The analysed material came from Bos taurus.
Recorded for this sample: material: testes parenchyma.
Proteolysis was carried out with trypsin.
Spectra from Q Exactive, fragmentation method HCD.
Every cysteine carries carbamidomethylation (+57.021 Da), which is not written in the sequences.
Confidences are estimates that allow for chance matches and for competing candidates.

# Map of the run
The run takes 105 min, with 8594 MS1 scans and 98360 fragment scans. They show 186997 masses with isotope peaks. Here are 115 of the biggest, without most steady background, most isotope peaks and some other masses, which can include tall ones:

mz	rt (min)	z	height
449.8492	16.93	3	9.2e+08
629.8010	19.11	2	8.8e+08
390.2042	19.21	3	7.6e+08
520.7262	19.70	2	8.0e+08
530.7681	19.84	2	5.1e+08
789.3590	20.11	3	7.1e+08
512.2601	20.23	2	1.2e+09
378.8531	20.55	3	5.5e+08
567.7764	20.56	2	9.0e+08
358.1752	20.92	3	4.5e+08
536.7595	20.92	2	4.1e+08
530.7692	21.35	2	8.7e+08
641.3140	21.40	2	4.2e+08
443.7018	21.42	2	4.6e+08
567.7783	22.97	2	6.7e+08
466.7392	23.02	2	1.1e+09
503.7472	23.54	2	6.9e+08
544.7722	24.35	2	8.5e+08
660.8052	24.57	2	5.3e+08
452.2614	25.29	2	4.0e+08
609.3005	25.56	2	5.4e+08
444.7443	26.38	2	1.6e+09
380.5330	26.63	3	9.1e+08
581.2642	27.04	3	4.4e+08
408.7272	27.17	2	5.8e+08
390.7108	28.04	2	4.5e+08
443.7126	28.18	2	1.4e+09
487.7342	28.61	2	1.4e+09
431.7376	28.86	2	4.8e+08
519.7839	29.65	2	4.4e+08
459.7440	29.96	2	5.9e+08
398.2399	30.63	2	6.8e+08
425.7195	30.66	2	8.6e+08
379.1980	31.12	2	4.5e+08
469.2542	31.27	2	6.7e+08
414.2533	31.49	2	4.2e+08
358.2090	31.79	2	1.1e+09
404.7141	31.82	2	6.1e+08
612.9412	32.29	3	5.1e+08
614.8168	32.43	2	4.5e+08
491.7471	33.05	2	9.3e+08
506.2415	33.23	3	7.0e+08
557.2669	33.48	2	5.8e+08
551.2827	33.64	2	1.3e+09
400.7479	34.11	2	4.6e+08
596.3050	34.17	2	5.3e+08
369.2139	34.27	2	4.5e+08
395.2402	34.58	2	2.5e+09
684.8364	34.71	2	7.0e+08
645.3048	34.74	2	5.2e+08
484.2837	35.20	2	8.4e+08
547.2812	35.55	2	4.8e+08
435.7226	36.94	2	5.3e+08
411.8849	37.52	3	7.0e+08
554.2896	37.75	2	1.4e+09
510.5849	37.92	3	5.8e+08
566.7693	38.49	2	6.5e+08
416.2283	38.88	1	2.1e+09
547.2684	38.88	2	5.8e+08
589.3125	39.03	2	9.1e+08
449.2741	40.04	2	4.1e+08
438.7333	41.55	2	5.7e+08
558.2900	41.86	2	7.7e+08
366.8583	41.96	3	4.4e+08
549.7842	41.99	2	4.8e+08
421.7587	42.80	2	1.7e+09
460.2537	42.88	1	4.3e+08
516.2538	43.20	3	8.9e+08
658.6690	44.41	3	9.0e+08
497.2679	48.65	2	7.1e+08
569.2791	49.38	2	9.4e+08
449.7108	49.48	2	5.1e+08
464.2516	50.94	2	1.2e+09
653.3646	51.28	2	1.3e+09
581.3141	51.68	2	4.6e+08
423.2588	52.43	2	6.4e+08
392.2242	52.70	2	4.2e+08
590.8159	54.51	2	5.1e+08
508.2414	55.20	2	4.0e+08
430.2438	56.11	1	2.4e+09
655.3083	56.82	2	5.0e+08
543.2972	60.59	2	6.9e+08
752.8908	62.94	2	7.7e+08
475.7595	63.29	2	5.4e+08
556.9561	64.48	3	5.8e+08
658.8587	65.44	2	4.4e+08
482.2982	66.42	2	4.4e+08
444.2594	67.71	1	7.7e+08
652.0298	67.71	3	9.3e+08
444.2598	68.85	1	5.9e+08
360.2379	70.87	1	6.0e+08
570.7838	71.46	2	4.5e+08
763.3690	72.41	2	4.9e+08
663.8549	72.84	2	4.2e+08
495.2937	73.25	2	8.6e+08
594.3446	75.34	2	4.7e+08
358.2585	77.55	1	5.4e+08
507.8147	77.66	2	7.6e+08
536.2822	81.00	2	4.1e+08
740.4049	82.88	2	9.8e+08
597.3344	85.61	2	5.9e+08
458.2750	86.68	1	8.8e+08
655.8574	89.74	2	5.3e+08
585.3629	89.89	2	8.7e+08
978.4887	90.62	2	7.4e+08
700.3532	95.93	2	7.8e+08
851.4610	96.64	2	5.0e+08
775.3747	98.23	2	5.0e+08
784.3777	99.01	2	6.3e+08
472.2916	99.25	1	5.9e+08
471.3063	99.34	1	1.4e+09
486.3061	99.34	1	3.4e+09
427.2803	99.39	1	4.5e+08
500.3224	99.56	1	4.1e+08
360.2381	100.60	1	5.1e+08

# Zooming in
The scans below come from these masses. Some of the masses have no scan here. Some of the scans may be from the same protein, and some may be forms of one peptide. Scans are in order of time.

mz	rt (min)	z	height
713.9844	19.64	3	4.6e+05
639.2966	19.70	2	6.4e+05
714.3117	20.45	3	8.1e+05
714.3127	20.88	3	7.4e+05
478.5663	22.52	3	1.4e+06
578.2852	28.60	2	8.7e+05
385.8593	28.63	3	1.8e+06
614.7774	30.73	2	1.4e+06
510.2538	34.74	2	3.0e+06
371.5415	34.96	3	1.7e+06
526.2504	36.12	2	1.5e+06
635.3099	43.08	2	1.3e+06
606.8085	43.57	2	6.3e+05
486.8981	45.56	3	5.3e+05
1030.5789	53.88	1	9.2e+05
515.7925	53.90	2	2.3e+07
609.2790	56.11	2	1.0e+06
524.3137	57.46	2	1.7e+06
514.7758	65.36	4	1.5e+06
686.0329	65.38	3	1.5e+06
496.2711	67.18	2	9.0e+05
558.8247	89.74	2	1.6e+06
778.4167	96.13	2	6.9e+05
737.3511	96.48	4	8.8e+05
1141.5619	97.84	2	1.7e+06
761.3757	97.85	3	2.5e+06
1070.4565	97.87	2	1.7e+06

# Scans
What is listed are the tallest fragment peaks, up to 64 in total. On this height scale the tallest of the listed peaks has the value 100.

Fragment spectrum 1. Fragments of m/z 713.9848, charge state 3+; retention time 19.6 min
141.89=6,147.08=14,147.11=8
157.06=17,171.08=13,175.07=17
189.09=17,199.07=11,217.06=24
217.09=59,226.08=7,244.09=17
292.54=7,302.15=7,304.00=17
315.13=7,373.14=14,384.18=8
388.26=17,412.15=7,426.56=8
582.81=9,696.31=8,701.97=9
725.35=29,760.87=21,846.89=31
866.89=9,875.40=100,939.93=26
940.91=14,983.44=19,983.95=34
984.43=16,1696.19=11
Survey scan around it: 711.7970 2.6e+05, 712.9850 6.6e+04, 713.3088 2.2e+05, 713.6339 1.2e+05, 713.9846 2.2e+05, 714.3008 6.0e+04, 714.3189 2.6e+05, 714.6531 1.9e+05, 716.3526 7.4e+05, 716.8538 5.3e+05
Candidate peptides:
1. SSSEGGDAGNDTRNTTSDLQK (90%)
Source protein: HDGF like 3 (HDGFL3, A0AAA9TTJ4)
Explained peaks: a_2 = 147.08, y_1 = 147.11, b_2-H2O = 157.06, int. TS-H2O = 171.08, b_2 = 175.07, int. TS = 189.09, b_3-H2O = 244.09, b_4-H2O = 373.14, y_3 = 388.26, y_13^2+ = 725.35, y_14^2+ = 760.87, y_16^2+ = 846.89, y_17-NH3^2+ = 866.89, y_17^2+ = 875.40, y_18^2+ = 939.93, y_19^2+ = 983.44, y_19^2+ 13C = 983.95

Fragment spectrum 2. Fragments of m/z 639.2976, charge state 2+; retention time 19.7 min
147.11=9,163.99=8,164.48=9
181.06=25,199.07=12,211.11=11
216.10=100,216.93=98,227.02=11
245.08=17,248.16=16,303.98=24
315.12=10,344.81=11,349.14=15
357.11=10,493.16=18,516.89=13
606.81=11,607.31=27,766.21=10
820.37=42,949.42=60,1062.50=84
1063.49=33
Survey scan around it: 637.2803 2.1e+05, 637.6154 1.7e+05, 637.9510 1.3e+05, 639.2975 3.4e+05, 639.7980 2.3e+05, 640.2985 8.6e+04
Candidate peptides:
1. SQLEDQEEATK (99%)
Source protein: Calcium-independent phospholipase A2-gamma (PNPLA8, A0AAA9RYE9)
Explained peaks: y_1 = 147.11, b_2-NH3 = 199.07, b_2 = 216.10, int. ED = 245.08, y_2 = 248.16, y_7 = 820.37, y_8 = 949.42, y_9 = 1062.50

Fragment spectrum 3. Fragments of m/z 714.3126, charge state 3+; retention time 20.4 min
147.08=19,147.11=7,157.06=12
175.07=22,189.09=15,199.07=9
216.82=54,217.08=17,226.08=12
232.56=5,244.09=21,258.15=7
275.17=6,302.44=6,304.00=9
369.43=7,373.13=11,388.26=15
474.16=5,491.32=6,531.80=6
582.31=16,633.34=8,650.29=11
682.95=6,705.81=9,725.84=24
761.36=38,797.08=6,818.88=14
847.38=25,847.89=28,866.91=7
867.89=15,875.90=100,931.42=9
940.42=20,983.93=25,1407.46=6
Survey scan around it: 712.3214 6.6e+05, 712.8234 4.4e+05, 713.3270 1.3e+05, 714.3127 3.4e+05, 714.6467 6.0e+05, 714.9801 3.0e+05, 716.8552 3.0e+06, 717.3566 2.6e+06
Against scan 1, the neutral mass is about 0.98 Da heavier. Recurring here: that scan's b_2, y_1 and y_3. Shifted by that mass, divided by the ion's charge: scan 1's y_13^2+ to 725.84, y_14^2+ to 761.36, y_16^2+ to 847.38, y_17^2+ to 875.90, y_18^2+ to 940.42.
Candidate peptides:
1. SSSEGGDAGN(deam)DTRNTTSDLQK (85%)
2. SSSEGGDAGNDTRN(deam)TTSDLQK (10%)
These differ only in where the modification sits.
Source protein: HDGF like 3 (HDGFL3, A0AAA9TTJ4)
Explained peaks under the best match: a_2 = 147.08, y_1 = 147.11, b_2-H2O = 157.06, b_2 = 175.07, int. TS = 189.09, int. SE-H2O = 199.07, int. SE = 217.08, b_3-H2O = 244.09, y_2-NH3 = 258.15, y_2 = 275.17, b_4-H2O = 373.13, y_3 = 388.26, y_10^2+ = 582.31, y_13^2+ = 725.84, y_14^2+ = 761.36, y_15^2+ = 818.88, y_16^2+ = 847.38, y_16^2+ 13C = 847.89, y_17^2+ = 875.90, y_18^2+ = 940.42, y_19^2+ = 983.93

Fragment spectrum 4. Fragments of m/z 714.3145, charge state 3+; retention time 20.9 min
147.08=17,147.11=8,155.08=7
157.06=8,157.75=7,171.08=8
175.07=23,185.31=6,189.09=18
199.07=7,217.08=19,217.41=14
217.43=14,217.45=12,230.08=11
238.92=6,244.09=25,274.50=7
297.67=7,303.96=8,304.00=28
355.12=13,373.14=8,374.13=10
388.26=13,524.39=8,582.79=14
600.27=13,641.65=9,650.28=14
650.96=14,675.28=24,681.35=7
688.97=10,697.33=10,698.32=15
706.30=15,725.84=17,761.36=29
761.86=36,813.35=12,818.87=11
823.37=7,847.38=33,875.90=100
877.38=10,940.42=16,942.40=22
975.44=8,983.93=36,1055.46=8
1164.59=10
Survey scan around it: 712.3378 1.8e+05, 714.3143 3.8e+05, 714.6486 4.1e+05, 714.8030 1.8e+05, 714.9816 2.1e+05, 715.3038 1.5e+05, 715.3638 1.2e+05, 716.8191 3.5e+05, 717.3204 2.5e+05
The same precursor as scan 3. A modification may sit on another residue here, which would move the fragments between the two sites. Shared peaks include scan 3's y_3, y_13^2+, y_14^2+, y_15^2+, y_16^2+, y_17^2+, y_18^2+ and y_19^2+.
Candidate peptides:
1. SSSEGGDAGNDTRN(deam)TTSDLQK (85%)
Source protein: HDGF like 3 (HDGFL3, A0AAA9TTJ4)
Explained peaks: a_2 = 147.08, y_1 = 147.11, b_2-H2O = 157.06, int. TS-H2O = 171.08, b_2 = 175.07, int. TS = 189.09, int. SE-H2O = 199.07, int. SE = 217.08, int. ND = 230.08, b_3-H2O = 244.09, b_4-H2O = 373.14, y_3 = 388.26, y_10^2+ = 582.79, b_14^2+ = 675.28, y_12^2+ = 697.33, y_13^2+ = 725.84, y_14^2+ = 761.36, y_14^2+ 13C = 761.86, y_15^2+ = 818.87, y_16^2+ = 847.38, y_17^2+ = 875.90, y_18^2+ = 940.42, y_19^2+ = 983.93, y_10 = 1164.59

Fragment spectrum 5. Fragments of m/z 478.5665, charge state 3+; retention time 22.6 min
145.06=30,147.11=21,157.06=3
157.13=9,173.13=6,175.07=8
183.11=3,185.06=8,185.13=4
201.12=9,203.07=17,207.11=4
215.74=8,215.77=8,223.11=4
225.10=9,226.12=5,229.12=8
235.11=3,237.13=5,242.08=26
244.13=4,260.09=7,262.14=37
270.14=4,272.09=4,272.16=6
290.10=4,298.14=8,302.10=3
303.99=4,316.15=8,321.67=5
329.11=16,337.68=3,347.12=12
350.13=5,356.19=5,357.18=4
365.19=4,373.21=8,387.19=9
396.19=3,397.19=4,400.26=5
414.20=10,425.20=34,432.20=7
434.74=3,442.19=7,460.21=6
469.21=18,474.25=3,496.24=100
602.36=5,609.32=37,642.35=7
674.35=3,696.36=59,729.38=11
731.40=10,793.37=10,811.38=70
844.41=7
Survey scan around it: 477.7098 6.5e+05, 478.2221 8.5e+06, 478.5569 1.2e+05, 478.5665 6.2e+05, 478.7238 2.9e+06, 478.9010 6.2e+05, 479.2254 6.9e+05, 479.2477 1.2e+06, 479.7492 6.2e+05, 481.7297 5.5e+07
Candidate peptides: no confident match
A peptide near this m/z would explain some peaks: GSDSIAYDK [z=2] - b_2 = 145.06, y_1 = 147.11, b_3 = 260.09, y_2 = 262.14, b_4 = 347.12, y_3 = 425.20, b_5 = 460.21, y_4 = 496.24, y_5 = 609.32, y_6 = 696.36, y_7 = 811.38

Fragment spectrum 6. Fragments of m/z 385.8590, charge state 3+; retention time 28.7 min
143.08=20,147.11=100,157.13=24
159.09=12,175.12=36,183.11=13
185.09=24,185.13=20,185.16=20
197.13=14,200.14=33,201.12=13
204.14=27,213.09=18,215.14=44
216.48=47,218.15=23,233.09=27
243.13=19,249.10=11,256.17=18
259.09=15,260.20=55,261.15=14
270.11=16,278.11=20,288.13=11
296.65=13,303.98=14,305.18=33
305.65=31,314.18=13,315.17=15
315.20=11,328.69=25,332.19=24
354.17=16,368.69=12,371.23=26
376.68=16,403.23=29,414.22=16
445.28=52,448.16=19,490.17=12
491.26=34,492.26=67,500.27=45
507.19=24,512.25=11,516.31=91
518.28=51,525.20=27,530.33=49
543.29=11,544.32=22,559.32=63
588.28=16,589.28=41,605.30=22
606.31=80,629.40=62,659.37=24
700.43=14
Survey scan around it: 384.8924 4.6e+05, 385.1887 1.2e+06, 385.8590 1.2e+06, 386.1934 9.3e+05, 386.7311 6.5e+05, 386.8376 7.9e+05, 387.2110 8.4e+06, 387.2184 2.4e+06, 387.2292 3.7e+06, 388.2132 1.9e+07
Candidate peptides:
1. DQHSGLEEIK (90%)
Source protein: MIT domain-containing protein 1 (MITD1, E1BGA2)
Explained peaks: y_1 = 147.11, y_2 = 260.20, y_3-H2O = 371.23, y_4-H2O = 500.27, b_5-H2O = 507.19, y_9-NH3^2+ = 512.25, y_4 = 518.28, b_5 = 525.20
Looks chimeric with: AALAIQGK [z=2] - b_2 = 143.08, y_2 = 204.14, b_3 = 256.17, y_3 = 332.19, y_4 = 445.28, y_5 = 516.31, y_6 = 629.40, y_7 = 700.43

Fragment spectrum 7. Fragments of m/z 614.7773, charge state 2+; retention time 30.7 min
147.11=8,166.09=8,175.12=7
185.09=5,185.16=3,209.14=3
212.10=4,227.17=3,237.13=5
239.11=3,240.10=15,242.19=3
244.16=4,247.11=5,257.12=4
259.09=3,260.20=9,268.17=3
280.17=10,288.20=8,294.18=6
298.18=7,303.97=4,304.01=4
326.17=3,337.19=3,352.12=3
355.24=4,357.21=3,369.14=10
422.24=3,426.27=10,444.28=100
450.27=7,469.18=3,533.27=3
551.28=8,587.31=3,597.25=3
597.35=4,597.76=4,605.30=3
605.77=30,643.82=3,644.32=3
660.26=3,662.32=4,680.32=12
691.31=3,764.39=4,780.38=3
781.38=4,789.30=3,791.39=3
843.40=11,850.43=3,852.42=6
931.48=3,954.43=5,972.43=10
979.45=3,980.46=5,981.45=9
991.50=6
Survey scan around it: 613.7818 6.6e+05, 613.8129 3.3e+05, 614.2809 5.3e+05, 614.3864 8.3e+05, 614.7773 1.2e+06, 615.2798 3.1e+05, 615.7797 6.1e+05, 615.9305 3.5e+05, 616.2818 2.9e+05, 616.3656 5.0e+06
Candidate peptides:
1. QQEYEEQFK (99%)
Source protein: NEFA-interacting nuclear protein NIP30 (PSME3IP1, Q5E9Q0)
Explained peaks: y_1 = 147.11, b_2-H2O = 239.11, b_2-NH3 = 240.10, b_2 = 257.12, y_2 = 294.18, b_3-NH3 = 369.14, y_3 = 422.24, y_4-H2O = 533.27, y_4 = 551.28, parent-H2O^2+ = 605.77, b_5-H2O = 660.26, y_5-H2O = 662.32, y_5 = 680.32, b_6-H2O = 789.30, y_6 = 843.40, y_7-H2O = 954.43, y_7 = 972.43

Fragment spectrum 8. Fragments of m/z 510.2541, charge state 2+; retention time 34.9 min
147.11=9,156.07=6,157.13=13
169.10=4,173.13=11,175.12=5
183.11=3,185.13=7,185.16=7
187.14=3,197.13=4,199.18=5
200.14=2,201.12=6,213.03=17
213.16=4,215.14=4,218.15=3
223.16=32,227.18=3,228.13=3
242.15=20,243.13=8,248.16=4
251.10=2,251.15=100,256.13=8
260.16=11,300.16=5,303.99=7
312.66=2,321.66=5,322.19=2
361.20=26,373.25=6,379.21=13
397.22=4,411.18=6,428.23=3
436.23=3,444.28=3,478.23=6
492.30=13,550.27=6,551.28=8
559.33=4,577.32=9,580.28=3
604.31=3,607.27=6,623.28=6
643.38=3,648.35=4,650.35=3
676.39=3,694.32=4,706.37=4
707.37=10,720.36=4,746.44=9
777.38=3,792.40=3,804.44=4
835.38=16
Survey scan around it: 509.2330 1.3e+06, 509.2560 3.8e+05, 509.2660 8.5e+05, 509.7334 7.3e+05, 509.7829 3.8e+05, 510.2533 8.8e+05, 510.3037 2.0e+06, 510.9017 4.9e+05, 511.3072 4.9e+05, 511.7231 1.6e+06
Candidate peptides:
1. ALDLESESR (90%)
Source protein: MIT domain-containing protein 1 (MITD1, E1BGA2)
Explained peaks: a_2 = 157.13, y_1 = 175.12, b_2 = 185.13, b_3 = 300.16, y_4 = 478.23, y_5 = 607.27, y_6 = 720.36, y_7 = 835.38

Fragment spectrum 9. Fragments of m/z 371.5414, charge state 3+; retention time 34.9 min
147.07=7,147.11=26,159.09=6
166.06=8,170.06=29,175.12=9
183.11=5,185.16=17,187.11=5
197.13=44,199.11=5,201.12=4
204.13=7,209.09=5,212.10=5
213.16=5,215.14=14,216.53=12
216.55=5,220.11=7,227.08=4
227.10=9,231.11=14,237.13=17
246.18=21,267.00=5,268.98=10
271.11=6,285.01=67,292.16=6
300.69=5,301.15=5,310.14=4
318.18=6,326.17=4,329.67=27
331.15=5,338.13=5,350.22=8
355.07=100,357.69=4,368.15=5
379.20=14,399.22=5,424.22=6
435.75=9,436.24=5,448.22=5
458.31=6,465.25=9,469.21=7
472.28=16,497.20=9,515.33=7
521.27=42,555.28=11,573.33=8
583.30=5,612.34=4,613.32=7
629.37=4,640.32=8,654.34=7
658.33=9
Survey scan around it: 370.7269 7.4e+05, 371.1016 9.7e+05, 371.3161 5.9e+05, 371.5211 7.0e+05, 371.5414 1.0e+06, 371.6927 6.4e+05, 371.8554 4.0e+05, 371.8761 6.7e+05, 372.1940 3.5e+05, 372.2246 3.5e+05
Candidate peptides:
1. EIIVHPNYK (99%)
Source protein: Plasma kallikrein (KLKB1, Q2KJ63)
Explained peaks: y_1 = 147.11, a_2 = 215.14, y_5^2+ = 329.67, y_6^2+ = 379.20, y_3 = 424.22, y_7^2+ = 435.75, y_4 = 521.27, y_5 = 658.33

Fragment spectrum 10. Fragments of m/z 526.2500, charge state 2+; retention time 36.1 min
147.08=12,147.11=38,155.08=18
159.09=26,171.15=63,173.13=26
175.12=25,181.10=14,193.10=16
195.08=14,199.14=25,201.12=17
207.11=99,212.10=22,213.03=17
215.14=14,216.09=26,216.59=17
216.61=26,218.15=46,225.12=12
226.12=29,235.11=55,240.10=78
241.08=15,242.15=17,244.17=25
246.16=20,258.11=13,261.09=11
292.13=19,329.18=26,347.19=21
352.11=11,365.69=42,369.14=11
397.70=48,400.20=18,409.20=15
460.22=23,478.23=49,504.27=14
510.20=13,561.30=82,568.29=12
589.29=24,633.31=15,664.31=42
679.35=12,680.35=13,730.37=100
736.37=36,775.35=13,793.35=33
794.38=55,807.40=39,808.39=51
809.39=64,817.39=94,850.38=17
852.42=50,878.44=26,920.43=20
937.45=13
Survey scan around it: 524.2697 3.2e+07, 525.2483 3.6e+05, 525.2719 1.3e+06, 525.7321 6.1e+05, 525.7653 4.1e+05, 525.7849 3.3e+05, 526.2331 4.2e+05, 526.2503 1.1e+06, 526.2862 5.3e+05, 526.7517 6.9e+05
Candidate peptides:
1. AYSPEDLEK (99%)
Source protein: Gem-associated protein 6 (GEMIN6, Q2KHW8)
Explained peaks: y_1 = 147.11, a_2 = 207.11, b_2 = 235.11, y_6^2+ = 365.69, y_7-H2O^2+ = 400.20, y_7^2+ = 409.20, y_4 = 504.27, y_5 = 633.31, y_6 = 730.37, y_7 = 817.39

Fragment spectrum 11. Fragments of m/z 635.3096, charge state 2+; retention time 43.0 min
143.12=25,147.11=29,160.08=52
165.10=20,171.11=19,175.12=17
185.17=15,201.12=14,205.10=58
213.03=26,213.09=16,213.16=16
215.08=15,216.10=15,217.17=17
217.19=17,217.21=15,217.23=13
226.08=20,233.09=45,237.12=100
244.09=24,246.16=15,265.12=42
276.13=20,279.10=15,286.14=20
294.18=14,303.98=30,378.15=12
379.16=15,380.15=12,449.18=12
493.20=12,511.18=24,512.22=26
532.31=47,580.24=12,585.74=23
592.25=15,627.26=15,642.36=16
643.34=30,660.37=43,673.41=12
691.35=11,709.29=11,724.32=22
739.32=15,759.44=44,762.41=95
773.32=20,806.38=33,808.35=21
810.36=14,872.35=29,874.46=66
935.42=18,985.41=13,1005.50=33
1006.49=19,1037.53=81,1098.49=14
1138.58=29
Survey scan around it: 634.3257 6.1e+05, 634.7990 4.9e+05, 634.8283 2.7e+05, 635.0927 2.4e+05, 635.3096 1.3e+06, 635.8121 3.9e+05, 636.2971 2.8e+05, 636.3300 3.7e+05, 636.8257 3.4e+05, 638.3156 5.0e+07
Candidate peptides:
1. MTYDVQGSLQK (99%)
Source protein: AP-3 complex subunit delta-1 (AP3D1, Q865S1)
Explained peaks: y_1 = 147.11, a_2 = 205.10, b_2-H2O = 215.08, b_2 = 233.09, b_3-H2O = 378.15, int. TYD = 380.15, b_4 = 511.18, y_5 = 532.31, y_6-H2O = 642.36, y_6-NH3 = 643.34, y_6 = 660.37, y_7 = 759.44, y_8 = 874.46, y_9 = 1037.53, y_10 = 1138.58

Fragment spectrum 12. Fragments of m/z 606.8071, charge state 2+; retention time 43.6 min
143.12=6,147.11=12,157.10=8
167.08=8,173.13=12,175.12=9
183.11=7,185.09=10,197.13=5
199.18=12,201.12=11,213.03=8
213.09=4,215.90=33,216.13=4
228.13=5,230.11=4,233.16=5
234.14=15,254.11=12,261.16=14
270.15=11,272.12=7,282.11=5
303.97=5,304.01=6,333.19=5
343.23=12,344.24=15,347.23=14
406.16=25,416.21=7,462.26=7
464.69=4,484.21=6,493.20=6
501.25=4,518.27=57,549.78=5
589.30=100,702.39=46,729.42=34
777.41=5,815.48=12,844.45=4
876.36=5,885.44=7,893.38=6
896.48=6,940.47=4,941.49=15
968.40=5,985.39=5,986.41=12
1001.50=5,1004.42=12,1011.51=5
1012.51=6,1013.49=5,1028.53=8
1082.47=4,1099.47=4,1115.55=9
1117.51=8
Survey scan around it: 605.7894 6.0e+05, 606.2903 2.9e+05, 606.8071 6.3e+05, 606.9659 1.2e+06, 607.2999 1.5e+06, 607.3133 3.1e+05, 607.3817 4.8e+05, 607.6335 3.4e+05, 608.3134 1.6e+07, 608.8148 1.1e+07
Candidate peptides:
1. PSSPDPGILSDK (98%)
Source protein: Calcium-independent phospholipase A2-gamma (PNPLA8, A0AAA9RYE9)
Explained peaks: y_1 = 147.11, a_2 = 157.10, b_2-H2O = 167.08, b_2 = 185.09, b_3-H2O = 254.11, b_3 = 272.12, y_4 = 462.26, b_5 = 484.21, y_11-NH3^2+ = 549.78, y_7 = 729.42, y_8 = 844.45, y_9 = 941.49, y_10-NH3 = 1011.51, y_10 = 1028.53, y_11 = 1115.55

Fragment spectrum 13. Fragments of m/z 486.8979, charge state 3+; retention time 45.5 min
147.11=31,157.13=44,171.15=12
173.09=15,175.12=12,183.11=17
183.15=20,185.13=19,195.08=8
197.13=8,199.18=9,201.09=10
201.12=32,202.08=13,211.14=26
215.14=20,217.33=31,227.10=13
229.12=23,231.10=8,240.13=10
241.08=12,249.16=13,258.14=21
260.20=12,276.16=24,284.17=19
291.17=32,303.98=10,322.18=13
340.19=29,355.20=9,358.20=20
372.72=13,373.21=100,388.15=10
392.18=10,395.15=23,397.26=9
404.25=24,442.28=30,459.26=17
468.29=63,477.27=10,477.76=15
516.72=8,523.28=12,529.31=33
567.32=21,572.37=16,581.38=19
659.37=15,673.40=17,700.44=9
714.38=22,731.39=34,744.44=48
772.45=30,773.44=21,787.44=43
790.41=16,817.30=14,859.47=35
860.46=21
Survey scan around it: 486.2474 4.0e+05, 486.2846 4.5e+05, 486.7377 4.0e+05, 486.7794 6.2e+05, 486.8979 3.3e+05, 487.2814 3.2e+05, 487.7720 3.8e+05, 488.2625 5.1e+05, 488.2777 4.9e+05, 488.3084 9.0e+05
Candidate peptides:
1. GDAHECFISPVAR (90%)
Source protein: Monofunctional C1-tetrahydrofolate synthase, mitochondrial (MTHFD1L, Q0VCR7)
Explained peaks: y_1 = 175.12, y_4 = 442.28, y_5 = 529.31, b_7 = 817.30
Looks chimeric with: EEFYIGSK [z=2] - y_1 = 147.11, y_3 = 291.17, y_4 = 404.25, y_5 = 567.32, y_6 = 714.38

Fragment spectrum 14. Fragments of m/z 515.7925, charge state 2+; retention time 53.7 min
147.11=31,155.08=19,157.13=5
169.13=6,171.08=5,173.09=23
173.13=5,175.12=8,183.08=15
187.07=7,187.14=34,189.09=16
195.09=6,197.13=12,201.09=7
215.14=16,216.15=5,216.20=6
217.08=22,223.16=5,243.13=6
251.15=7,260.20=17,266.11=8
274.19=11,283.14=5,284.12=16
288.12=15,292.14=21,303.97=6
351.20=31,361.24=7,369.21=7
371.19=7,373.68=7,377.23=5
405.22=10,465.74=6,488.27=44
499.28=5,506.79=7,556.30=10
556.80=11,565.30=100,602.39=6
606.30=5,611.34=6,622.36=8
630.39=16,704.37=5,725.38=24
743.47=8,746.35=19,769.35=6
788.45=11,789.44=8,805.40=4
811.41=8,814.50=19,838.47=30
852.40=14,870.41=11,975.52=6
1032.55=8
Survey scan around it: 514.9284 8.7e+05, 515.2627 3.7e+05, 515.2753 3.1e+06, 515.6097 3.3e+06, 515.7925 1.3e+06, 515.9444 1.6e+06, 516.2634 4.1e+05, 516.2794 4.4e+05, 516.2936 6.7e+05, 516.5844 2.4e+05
Candidate peptides:
1. SEAIIEQLK (99%)
Source protein: Inhibitor of nuclear factor kappa-B kinase-interacting protein (IKBIP, A2VE53)
Explained peaks: y_1 = 147.11, a_2 = 189.09, b_2 = 217.08, y_2 = 260.20, b_3 = 288.12, parent-H2O^2+ = 506.79, y_6 = 743.47, y_7 = 814.50
Looks chimeric with: EATIPGHLNSYTIK [z=3] - b_2 = 201.09, y_3 = 361.24, y_5 = 611.34, y_6 = 725.38, y_7 = 838.47, y_8 = 975.52, y_9 = 1032.55

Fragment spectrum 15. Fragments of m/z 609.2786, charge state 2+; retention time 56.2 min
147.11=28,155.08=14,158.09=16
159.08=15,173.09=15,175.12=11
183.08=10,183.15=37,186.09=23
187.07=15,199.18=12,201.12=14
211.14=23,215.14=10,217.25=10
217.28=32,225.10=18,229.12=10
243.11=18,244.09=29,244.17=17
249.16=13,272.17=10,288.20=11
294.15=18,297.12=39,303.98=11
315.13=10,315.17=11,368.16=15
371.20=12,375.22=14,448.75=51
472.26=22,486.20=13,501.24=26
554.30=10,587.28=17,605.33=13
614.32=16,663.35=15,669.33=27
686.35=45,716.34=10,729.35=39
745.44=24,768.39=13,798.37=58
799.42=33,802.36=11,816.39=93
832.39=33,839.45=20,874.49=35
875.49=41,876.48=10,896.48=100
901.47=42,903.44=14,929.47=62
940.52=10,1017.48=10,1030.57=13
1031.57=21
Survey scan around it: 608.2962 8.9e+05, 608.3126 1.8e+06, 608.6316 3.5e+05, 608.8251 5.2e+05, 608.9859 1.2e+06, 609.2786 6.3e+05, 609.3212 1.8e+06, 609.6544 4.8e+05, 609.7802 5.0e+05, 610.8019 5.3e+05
Candidate peptides:
1. EANAYDFIM(ox)K (99%)
Source protein: ATP binding cassette subfamily B member 1 (ABCB1, A0A3Q1MB23)
Explained peaks: y_1 = 147.11, a_2 = 173.09, b_2-H2O = 183.08, y_2 = 294.15, b_3-H2O = 297.12, b_3 = 315.13, b_4-H2O = 368.16, y_4 = 554.30, y_5-CH4SO = 605.33, y_5 = 669.33, y_6-CH4SO = 768.39, y_6 = 832.39, y_7 = 903.44, y_8 = 1017.48

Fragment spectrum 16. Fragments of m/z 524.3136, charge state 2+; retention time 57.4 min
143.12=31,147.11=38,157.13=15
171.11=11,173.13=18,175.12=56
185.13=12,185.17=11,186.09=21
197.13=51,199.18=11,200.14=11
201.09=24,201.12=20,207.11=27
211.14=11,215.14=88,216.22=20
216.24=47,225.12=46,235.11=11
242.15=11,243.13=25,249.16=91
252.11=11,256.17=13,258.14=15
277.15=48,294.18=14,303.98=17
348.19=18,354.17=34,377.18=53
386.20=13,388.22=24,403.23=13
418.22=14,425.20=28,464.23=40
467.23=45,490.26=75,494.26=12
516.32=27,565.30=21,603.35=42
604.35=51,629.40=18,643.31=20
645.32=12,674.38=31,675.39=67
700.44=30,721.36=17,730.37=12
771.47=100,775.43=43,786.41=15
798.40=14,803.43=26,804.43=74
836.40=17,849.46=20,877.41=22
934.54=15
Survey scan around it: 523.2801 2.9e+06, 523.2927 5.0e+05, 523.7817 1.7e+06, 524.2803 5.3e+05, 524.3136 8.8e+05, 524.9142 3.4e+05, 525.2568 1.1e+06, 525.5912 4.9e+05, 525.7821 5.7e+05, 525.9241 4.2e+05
Candidate peptides:
1. LYAAILQQK (99%)
Source protein: AP-3 complex subunit delta-1 (AP3D1, Q865S1)
Explained peaks: y_1 = 147.11, a_2 = 249.16, int. AAI = 256.17, y_2-NH3 = 258.14, b_2 = 277.15, b_3 = 348.19, y_3-NH3 = 386.20, y_3 = 403.23, y_4 = 516.32, y_5 = 629.40, y_6 = 700.44, y_7 = 771.47, y_8 = 934.54

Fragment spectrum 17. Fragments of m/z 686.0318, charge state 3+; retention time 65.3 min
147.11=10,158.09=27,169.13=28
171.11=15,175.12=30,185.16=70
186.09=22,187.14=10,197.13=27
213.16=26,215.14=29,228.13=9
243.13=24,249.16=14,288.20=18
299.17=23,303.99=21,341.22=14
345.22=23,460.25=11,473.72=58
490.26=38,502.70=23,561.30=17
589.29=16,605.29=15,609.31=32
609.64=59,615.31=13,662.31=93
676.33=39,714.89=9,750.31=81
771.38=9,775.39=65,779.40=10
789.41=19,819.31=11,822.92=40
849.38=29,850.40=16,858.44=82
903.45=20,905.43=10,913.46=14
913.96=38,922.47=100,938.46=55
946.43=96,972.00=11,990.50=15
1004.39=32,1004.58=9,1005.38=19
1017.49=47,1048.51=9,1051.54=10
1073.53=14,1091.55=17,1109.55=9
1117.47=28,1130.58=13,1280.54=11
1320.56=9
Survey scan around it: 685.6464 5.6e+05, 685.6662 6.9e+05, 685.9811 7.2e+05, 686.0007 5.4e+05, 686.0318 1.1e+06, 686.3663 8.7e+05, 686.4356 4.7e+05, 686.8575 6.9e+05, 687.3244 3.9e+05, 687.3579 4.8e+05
Candidate peptides:
1. LVQASEELLREHYAELR (99%)
Source protein: Nucleoside diphosphate kinase (NME3, A5PK70)
Explained peaks: y_1-NH3 = 158.09, y_1 = 175.12, a_2 = 185.16, b_2 = 213.16, y_2 = 288.20, int. VQA = 299.17, b_3 = 341.22, y_15^3+ = 615.31, y_11^2+ = 714.89, y_6-NH3 = 771.38, y_12^2+ = 779.40, y_13^2+ = 822.92, y_14^2+ = 858.44, y_15-H2O^2+ = 913.46, y_15-NH3^2+ = 913.96, y_15^2+ = 922.47, y_16^2+ = 972.00

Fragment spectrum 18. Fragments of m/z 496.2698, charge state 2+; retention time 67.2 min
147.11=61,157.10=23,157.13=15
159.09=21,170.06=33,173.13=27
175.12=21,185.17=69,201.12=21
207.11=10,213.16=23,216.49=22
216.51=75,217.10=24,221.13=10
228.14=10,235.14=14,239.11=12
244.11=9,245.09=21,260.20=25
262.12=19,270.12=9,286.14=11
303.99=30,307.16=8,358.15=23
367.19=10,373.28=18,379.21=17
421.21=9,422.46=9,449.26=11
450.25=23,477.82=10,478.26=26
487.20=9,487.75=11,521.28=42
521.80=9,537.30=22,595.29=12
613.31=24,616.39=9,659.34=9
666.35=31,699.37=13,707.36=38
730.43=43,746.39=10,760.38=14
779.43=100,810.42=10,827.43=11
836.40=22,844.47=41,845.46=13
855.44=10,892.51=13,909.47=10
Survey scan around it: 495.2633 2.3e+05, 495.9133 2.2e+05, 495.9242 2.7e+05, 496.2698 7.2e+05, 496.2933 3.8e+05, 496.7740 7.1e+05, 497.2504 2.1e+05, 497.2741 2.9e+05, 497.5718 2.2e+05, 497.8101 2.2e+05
Candidate peptides:
1. FNNGWIIK (99%)
Source protein: MIT domain-containing protein 1 (MITD1, E1BGA2)
Explained peaks: y_1 = 147.11, imm W = 159.09, b_2-H2O = 244.11, b_2-NH3 = 245.09, y_2 = 260.20, b_2 = 262.12, b_3-H2O = 358.15, y_3 = 373.28, parent-NH3^2+ = 487.75, y_5 = 616.39, y_6 = 730.43, y_7 = 844.47
Looks chimeric with: GVEWAAFGR [z=2] - b_2 = 157.10, y_1 = 175.12, b_3 = 286.14, y_3 = 379.21, y_4 = 450.25, y_5 = 521.28, y_6 = 707.36, y_7 = 836.40

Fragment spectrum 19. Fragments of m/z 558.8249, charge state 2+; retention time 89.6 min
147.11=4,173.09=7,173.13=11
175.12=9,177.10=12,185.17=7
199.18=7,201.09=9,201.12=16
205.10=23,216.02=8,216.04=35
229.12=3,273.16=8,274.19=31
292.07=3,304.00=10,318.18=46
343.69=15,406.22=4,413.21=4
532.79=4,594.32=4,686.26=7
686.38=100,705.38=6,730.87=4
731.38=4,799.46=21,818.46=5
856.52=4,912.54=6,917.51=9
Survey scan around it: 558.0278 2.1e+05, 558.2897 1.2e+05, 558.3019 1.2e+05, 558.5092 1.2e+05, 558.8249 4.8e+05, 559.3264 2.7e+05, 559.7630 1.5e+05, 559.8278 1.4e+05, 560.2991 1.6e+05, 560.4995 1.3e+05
Candidate peptides:
1. GFILPISDVR (99%)
Source protein: Monofunctional C1-tetrahydrofolate synthase, mitochondrial (MTHFD1L, Q0VCR7)
Explained peaks: int. IS-CO = 173.13, y_1 = 175.12, a_2 = 177.10, int. IS = 201.12, b_2 = 205.10, y_2 = 274.19, b_3 = 318.18, y_6^2+ = 343.69, int. PISD = 413.21, y_6 = 686.38, y_7 = 799.46

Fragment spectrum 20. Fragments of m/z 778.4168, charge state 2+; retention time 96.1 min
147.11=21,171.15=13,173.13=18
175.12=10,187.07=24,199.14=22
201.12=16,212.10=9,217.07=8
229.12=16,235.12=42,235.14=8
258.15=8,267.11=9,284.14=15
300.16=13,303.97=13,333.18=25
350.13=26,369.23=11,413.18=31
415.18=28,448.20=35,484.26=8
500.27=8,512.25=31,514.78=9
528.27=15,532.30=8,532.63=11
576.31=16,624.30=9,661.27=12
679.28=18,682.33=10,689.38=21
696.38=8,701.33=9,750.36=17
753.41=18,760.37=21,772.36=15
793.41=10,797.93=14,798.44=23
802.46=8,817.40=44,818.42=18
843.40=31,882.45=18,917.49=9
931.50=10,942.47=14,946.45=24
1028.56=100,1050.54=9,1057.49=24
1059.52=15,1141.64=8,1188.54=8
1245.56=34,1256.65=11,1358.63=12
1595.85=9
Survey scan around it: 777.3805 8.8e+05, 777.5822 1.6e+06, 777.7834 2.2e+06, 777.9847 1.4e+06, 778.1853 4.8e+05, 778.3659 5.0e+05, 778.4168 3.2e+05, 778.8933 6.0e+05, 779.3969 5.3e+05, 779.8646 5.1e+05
Candidate peptides:
1. GELDLPLENLDLSK (99%)
Source protein: OTU domain-containing protein 4 (OTUD4, E1BN58)
Explained peaks: y_1 = 147.11, b_2 = 187.07, b_3 = 300.16, b_4 = 415.18, a_5 = 500.27, y_9^2+ = 514.78, b_5 = 528.27, y_6 = 689.38, y_7 = 818.42, y_8 = 931.50, y_9 = 1028.56, y_10 = 1141.64

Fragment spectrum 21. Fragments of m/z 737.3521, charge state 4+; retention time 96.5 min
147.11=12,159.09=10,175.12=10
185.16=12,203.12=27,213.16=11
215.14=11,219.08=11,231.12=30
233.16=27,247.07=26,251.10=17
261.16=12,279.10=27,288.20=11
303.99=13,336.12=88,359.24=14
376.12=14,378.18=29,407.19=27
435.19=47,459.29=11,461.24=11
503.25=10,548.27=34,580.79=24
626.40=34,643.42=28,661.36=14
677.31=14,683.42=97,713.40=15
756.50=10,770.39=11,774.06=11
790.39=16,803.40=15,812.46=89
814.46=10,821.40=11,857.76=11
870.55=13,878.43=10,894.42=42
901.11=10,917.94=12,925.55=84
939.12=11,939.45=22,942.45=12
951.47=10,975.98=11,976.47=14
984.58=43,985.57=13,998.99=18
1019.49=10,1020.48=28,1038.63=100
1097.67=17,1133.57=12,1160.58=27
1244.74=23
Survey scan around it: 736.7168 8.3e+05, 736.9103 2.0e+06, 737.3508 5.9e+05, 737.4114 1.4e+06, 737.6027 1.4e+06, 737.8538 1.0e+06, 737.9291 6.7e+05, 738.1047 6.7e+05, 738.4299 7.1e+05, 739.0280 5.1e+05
Candidate peptides:
1. MDEYVASLHLPSFDAHLTELTDDQAK (99%)
Source protein: Adenosylhomocysteinase (AHCYL1, A5PKK6)
Explained peaks: y_1 = 147.11, a_2 = 219.08, b_2 = 247.07, b_3 = 376.12, y_4 = 461.24, y_6 = 677.31, y_21^3+ = 770.39, y_7 = 790.39, y_22^3+ = 803.40, y_23^3+ = 857.76, y_16^2+ = 894.42, y_25^3+ = 939.12, y_25^3+ 13C = 939.45, y_17-NH3^2+ = 942.45, y_18^2+ = 1019.49, y_9 = 1020.48, y_10 = 1133.57
Looks chimeric with: DYGVLLEGPGLALR [z=2] - y_1 = 175.12, b_2 = 279.10, y_2 = 288.20, b_3 = 336.12, y_3 = 359.24, b_4 = 435.19, b_5 = 548.27, y_6 = 626.40, b_6 = 661.36, y_7 = 683.42, y_8 = 812.46, y_9 = 925.55, y_10 = 1038.63

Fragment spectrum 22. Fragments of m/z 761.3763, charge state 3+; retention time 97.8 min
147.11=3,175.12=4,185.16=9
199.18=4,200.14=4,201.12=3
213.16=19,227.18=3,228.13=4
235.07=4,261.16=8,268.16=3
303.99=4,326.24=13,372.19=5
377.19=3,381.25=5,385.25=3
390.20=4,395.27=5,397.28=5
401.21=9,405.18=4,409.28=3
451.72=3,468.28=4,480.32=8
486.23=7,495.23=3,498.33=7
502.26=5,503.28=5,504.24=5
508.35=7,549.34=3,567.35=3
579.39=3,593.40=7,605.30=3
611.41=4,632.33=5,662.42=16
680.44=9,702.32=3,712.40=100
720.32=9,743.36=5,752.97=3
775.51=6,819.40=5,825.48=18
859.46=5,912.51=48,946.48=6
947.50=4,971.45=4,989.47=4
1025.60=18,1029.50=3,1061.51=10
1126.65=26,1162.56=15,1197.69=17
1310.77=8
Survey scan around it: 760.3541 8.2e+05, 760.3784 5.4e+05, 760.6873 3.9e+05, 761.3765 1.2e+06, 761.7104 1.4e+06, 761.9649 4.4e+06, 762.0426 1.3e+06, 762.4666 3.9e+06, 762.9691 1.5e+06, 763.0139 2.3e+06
Candidate peptides:
1. M(ox)SGLVTDVTSLTDSVQELENK (99%)
Source protein: Inhibitor of nuclear factor kappa-B kinase-interacting protein (IKBIP, A2VE53)
Explained peaks: y_1 = 147.11, b_2 = 235.07, y_2 = 261.16, y_3-H2O = 372.19, a_4 = 377.19, y_3 = 390.20, b_4 = 405.18, y_4 = 503.28, b_6 = 605.30, y_5 = 632.33, b_7-H2O = 702.32, b_7 = 720.32, y_6-NH3 = 743.36, b_8 = 819.40, y_7 = 859.46, y_8 = 946.48, b_10-H2O = 989.47, y_9 = 1061.51, y_10 = 1162.56
Looks chimeric with: VLLATLSIPITPER [z=2] - y_1 = 175.12, b_2 = 213.16, b_3 = 326.24, y_3 = 401.21, b_5 = 498.33, y_4 = 502.26, b_6 = 611.41, y_6 = 712.40, y_7 = 825.48, y_8 = 912.51, y_9 = 1025.60, y_10 = 1126.65, y_11 = 1197.69, y_12 = 1310.77

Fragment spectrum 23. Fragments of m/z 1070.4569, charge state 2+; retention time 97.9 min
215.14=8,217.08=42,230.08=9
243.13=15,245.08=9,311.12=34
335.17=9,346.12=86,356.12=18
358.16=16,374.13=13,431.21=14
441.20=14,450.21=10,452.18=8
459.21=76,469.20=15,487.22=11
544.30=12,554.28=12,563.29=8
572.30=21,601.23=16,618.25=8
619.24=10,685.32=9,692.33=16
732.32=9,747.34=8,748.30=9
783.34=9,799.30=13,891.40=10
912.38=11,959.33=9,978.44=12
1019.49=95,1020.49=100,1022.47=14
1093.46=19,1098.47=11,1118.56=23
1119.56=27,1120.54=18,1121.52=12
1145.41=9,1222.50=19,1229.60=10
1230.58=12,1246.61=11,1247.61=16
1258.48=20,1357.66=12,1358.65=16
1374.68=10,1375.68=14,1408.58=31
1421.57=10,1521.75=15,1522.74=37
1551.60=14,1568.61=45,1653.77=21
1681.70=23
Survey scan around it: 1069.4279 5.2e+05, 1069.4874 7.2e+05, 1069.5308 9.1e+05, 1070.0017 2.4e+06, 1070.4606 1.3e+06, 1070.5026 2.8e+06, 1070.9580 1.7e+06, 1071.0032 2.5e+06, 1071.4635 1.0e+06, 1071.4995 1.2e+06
Candidate peptides:
1. TDELLCWEDSSGHWLYE (99%)
Source protein: Nucleoside diphosphate kinase (NME3, A5PK70)
Explained peaks: b_2 = 217.08, y_2 = 311.12, b_3 = 346.12, int. DEL = 358.16, a_4 = 431.21, b_4-H2O = 441.20, b_4 = 459.21, a_5 = 544.30, b_5-H2O = 554.28, b_5 = 572.30, b_6 = 732.32, y_5 = 747.34, y_7 = 891.40, y_8 = 978.44, y_9 = 1093.46, y_10 = 1222.50, y_11 = 1408.58, y_12 = 1568.61, y_13 = 1681.70

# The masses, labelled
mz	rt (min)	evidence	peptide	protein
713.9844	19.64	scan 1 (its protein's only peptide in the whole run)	SSSEGGDAGNDTRNTTSDLQK	HDGFL3 (rests on one peptide)
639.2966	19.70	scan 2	SQLEDQEEATK	PNPLA8
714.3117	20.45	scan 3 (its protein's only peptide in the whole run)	SSSEGGDAGN(deam)DTRNTTSDLQK (site uncertain)	HDGFL3 (rests on one peptide)
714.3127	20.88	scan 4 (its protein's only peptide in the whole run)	SSSEGGDAGNDTRN(deam)TTSDLQK	HDGFL3 (rests on one peptide)
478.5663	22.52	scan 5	not assigned	-
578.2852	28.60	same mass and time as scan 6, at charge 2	DQHSGLEEIK	MITD1
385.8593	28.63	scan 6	DQHSGLEEIK	MITD1
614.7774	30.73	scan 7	QQEYEEQFK	PSME3IP1
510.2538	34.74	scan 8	ALDLESESR	MITD1
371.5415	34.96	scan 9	EIIVHPNYK	KLKB1
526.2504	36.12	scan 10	AYSPEDLEK	GEMIN6
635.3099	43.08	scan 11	MTYDVQGSLQK	AP3D1
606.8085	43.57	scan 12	PSSPDPGILSDK	PNPLA8
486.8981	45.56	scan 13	GDAHECFISPVAR	MTHFD1L
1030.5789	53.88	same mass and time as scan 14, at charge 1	SEAIIEQLK	IKBIP
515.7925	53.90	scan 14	SEAIIEQLK	IKBIP
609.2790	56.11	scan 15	EANAYDFIM(ox)K	ABCB1
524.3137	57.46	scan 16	LYAAILQQK	AP3D1
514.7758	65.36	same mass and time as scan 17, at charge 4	LVQASEELLREHYAELR	NME3
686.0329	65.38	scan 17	LVQASEELLREHYAELR	NME3
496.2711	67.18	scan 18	FNNGWIIK	MITD1
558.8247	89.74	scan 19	GFILPISDVR	MTHFD1L
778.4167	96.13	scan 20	GELDLPLENLDLSK	OTUD4
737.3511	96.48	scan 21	MDEYVASLHLPSFDAHLTELTDDQAK	AHCYL1
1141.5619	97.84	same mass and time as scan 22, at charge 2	M(ox)SGLVTDVTSLTDSVQELENK	IKBIP
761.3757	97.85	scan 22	M(ox)SGLVTDVTSLTDSVQELENK	IKBIP
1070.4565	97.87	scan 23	TDELLCWEDSSGHWLYE	NME3

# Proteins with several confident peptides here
- Scans 2 and 12: 2 peptides of Calcium-independent phospholipase A2-gamma (PNPLA8, A0AAA9RYE9). These scans cover residues 251-262 and 326-336 of its 789 residues.
- Scans 6, 8 and 18: 3 peptides of MIT domain-containing protein 1 (MITD1, E1BGA2). These scans cover residues 22-30, 164-173 and 198-205 of its 248 residues.
- Scans 11 and 16: 2 peptides of AP-3 complex subunit delta-1 (AP3D1, Q865S1). These scans cover residues 529-537 and 987-997 of its 1207 residues.
- Scans 13 and 19: 2 peptides of Monofunctional C1-tetrahydrofolate synthase, mitochondrial (MTHFD1L, Q0VCR7). These scans cover residues 191-203 and 923-932 of its 975 residues.
- Scans 14 and 22: 2 peptides of Inhibitor of nuclear factor kappa-B kinase-interacting protein (IKBIP, A2VE53). These scans cover residues 102-110 and 181-201 of its 349 residues.
- Scans 17 and 23: 2 peptides of Nucleoside diphosphate kinase (NME3, A5PK70). These scans cover residues 57-73 and 153-169 of its 169 residues.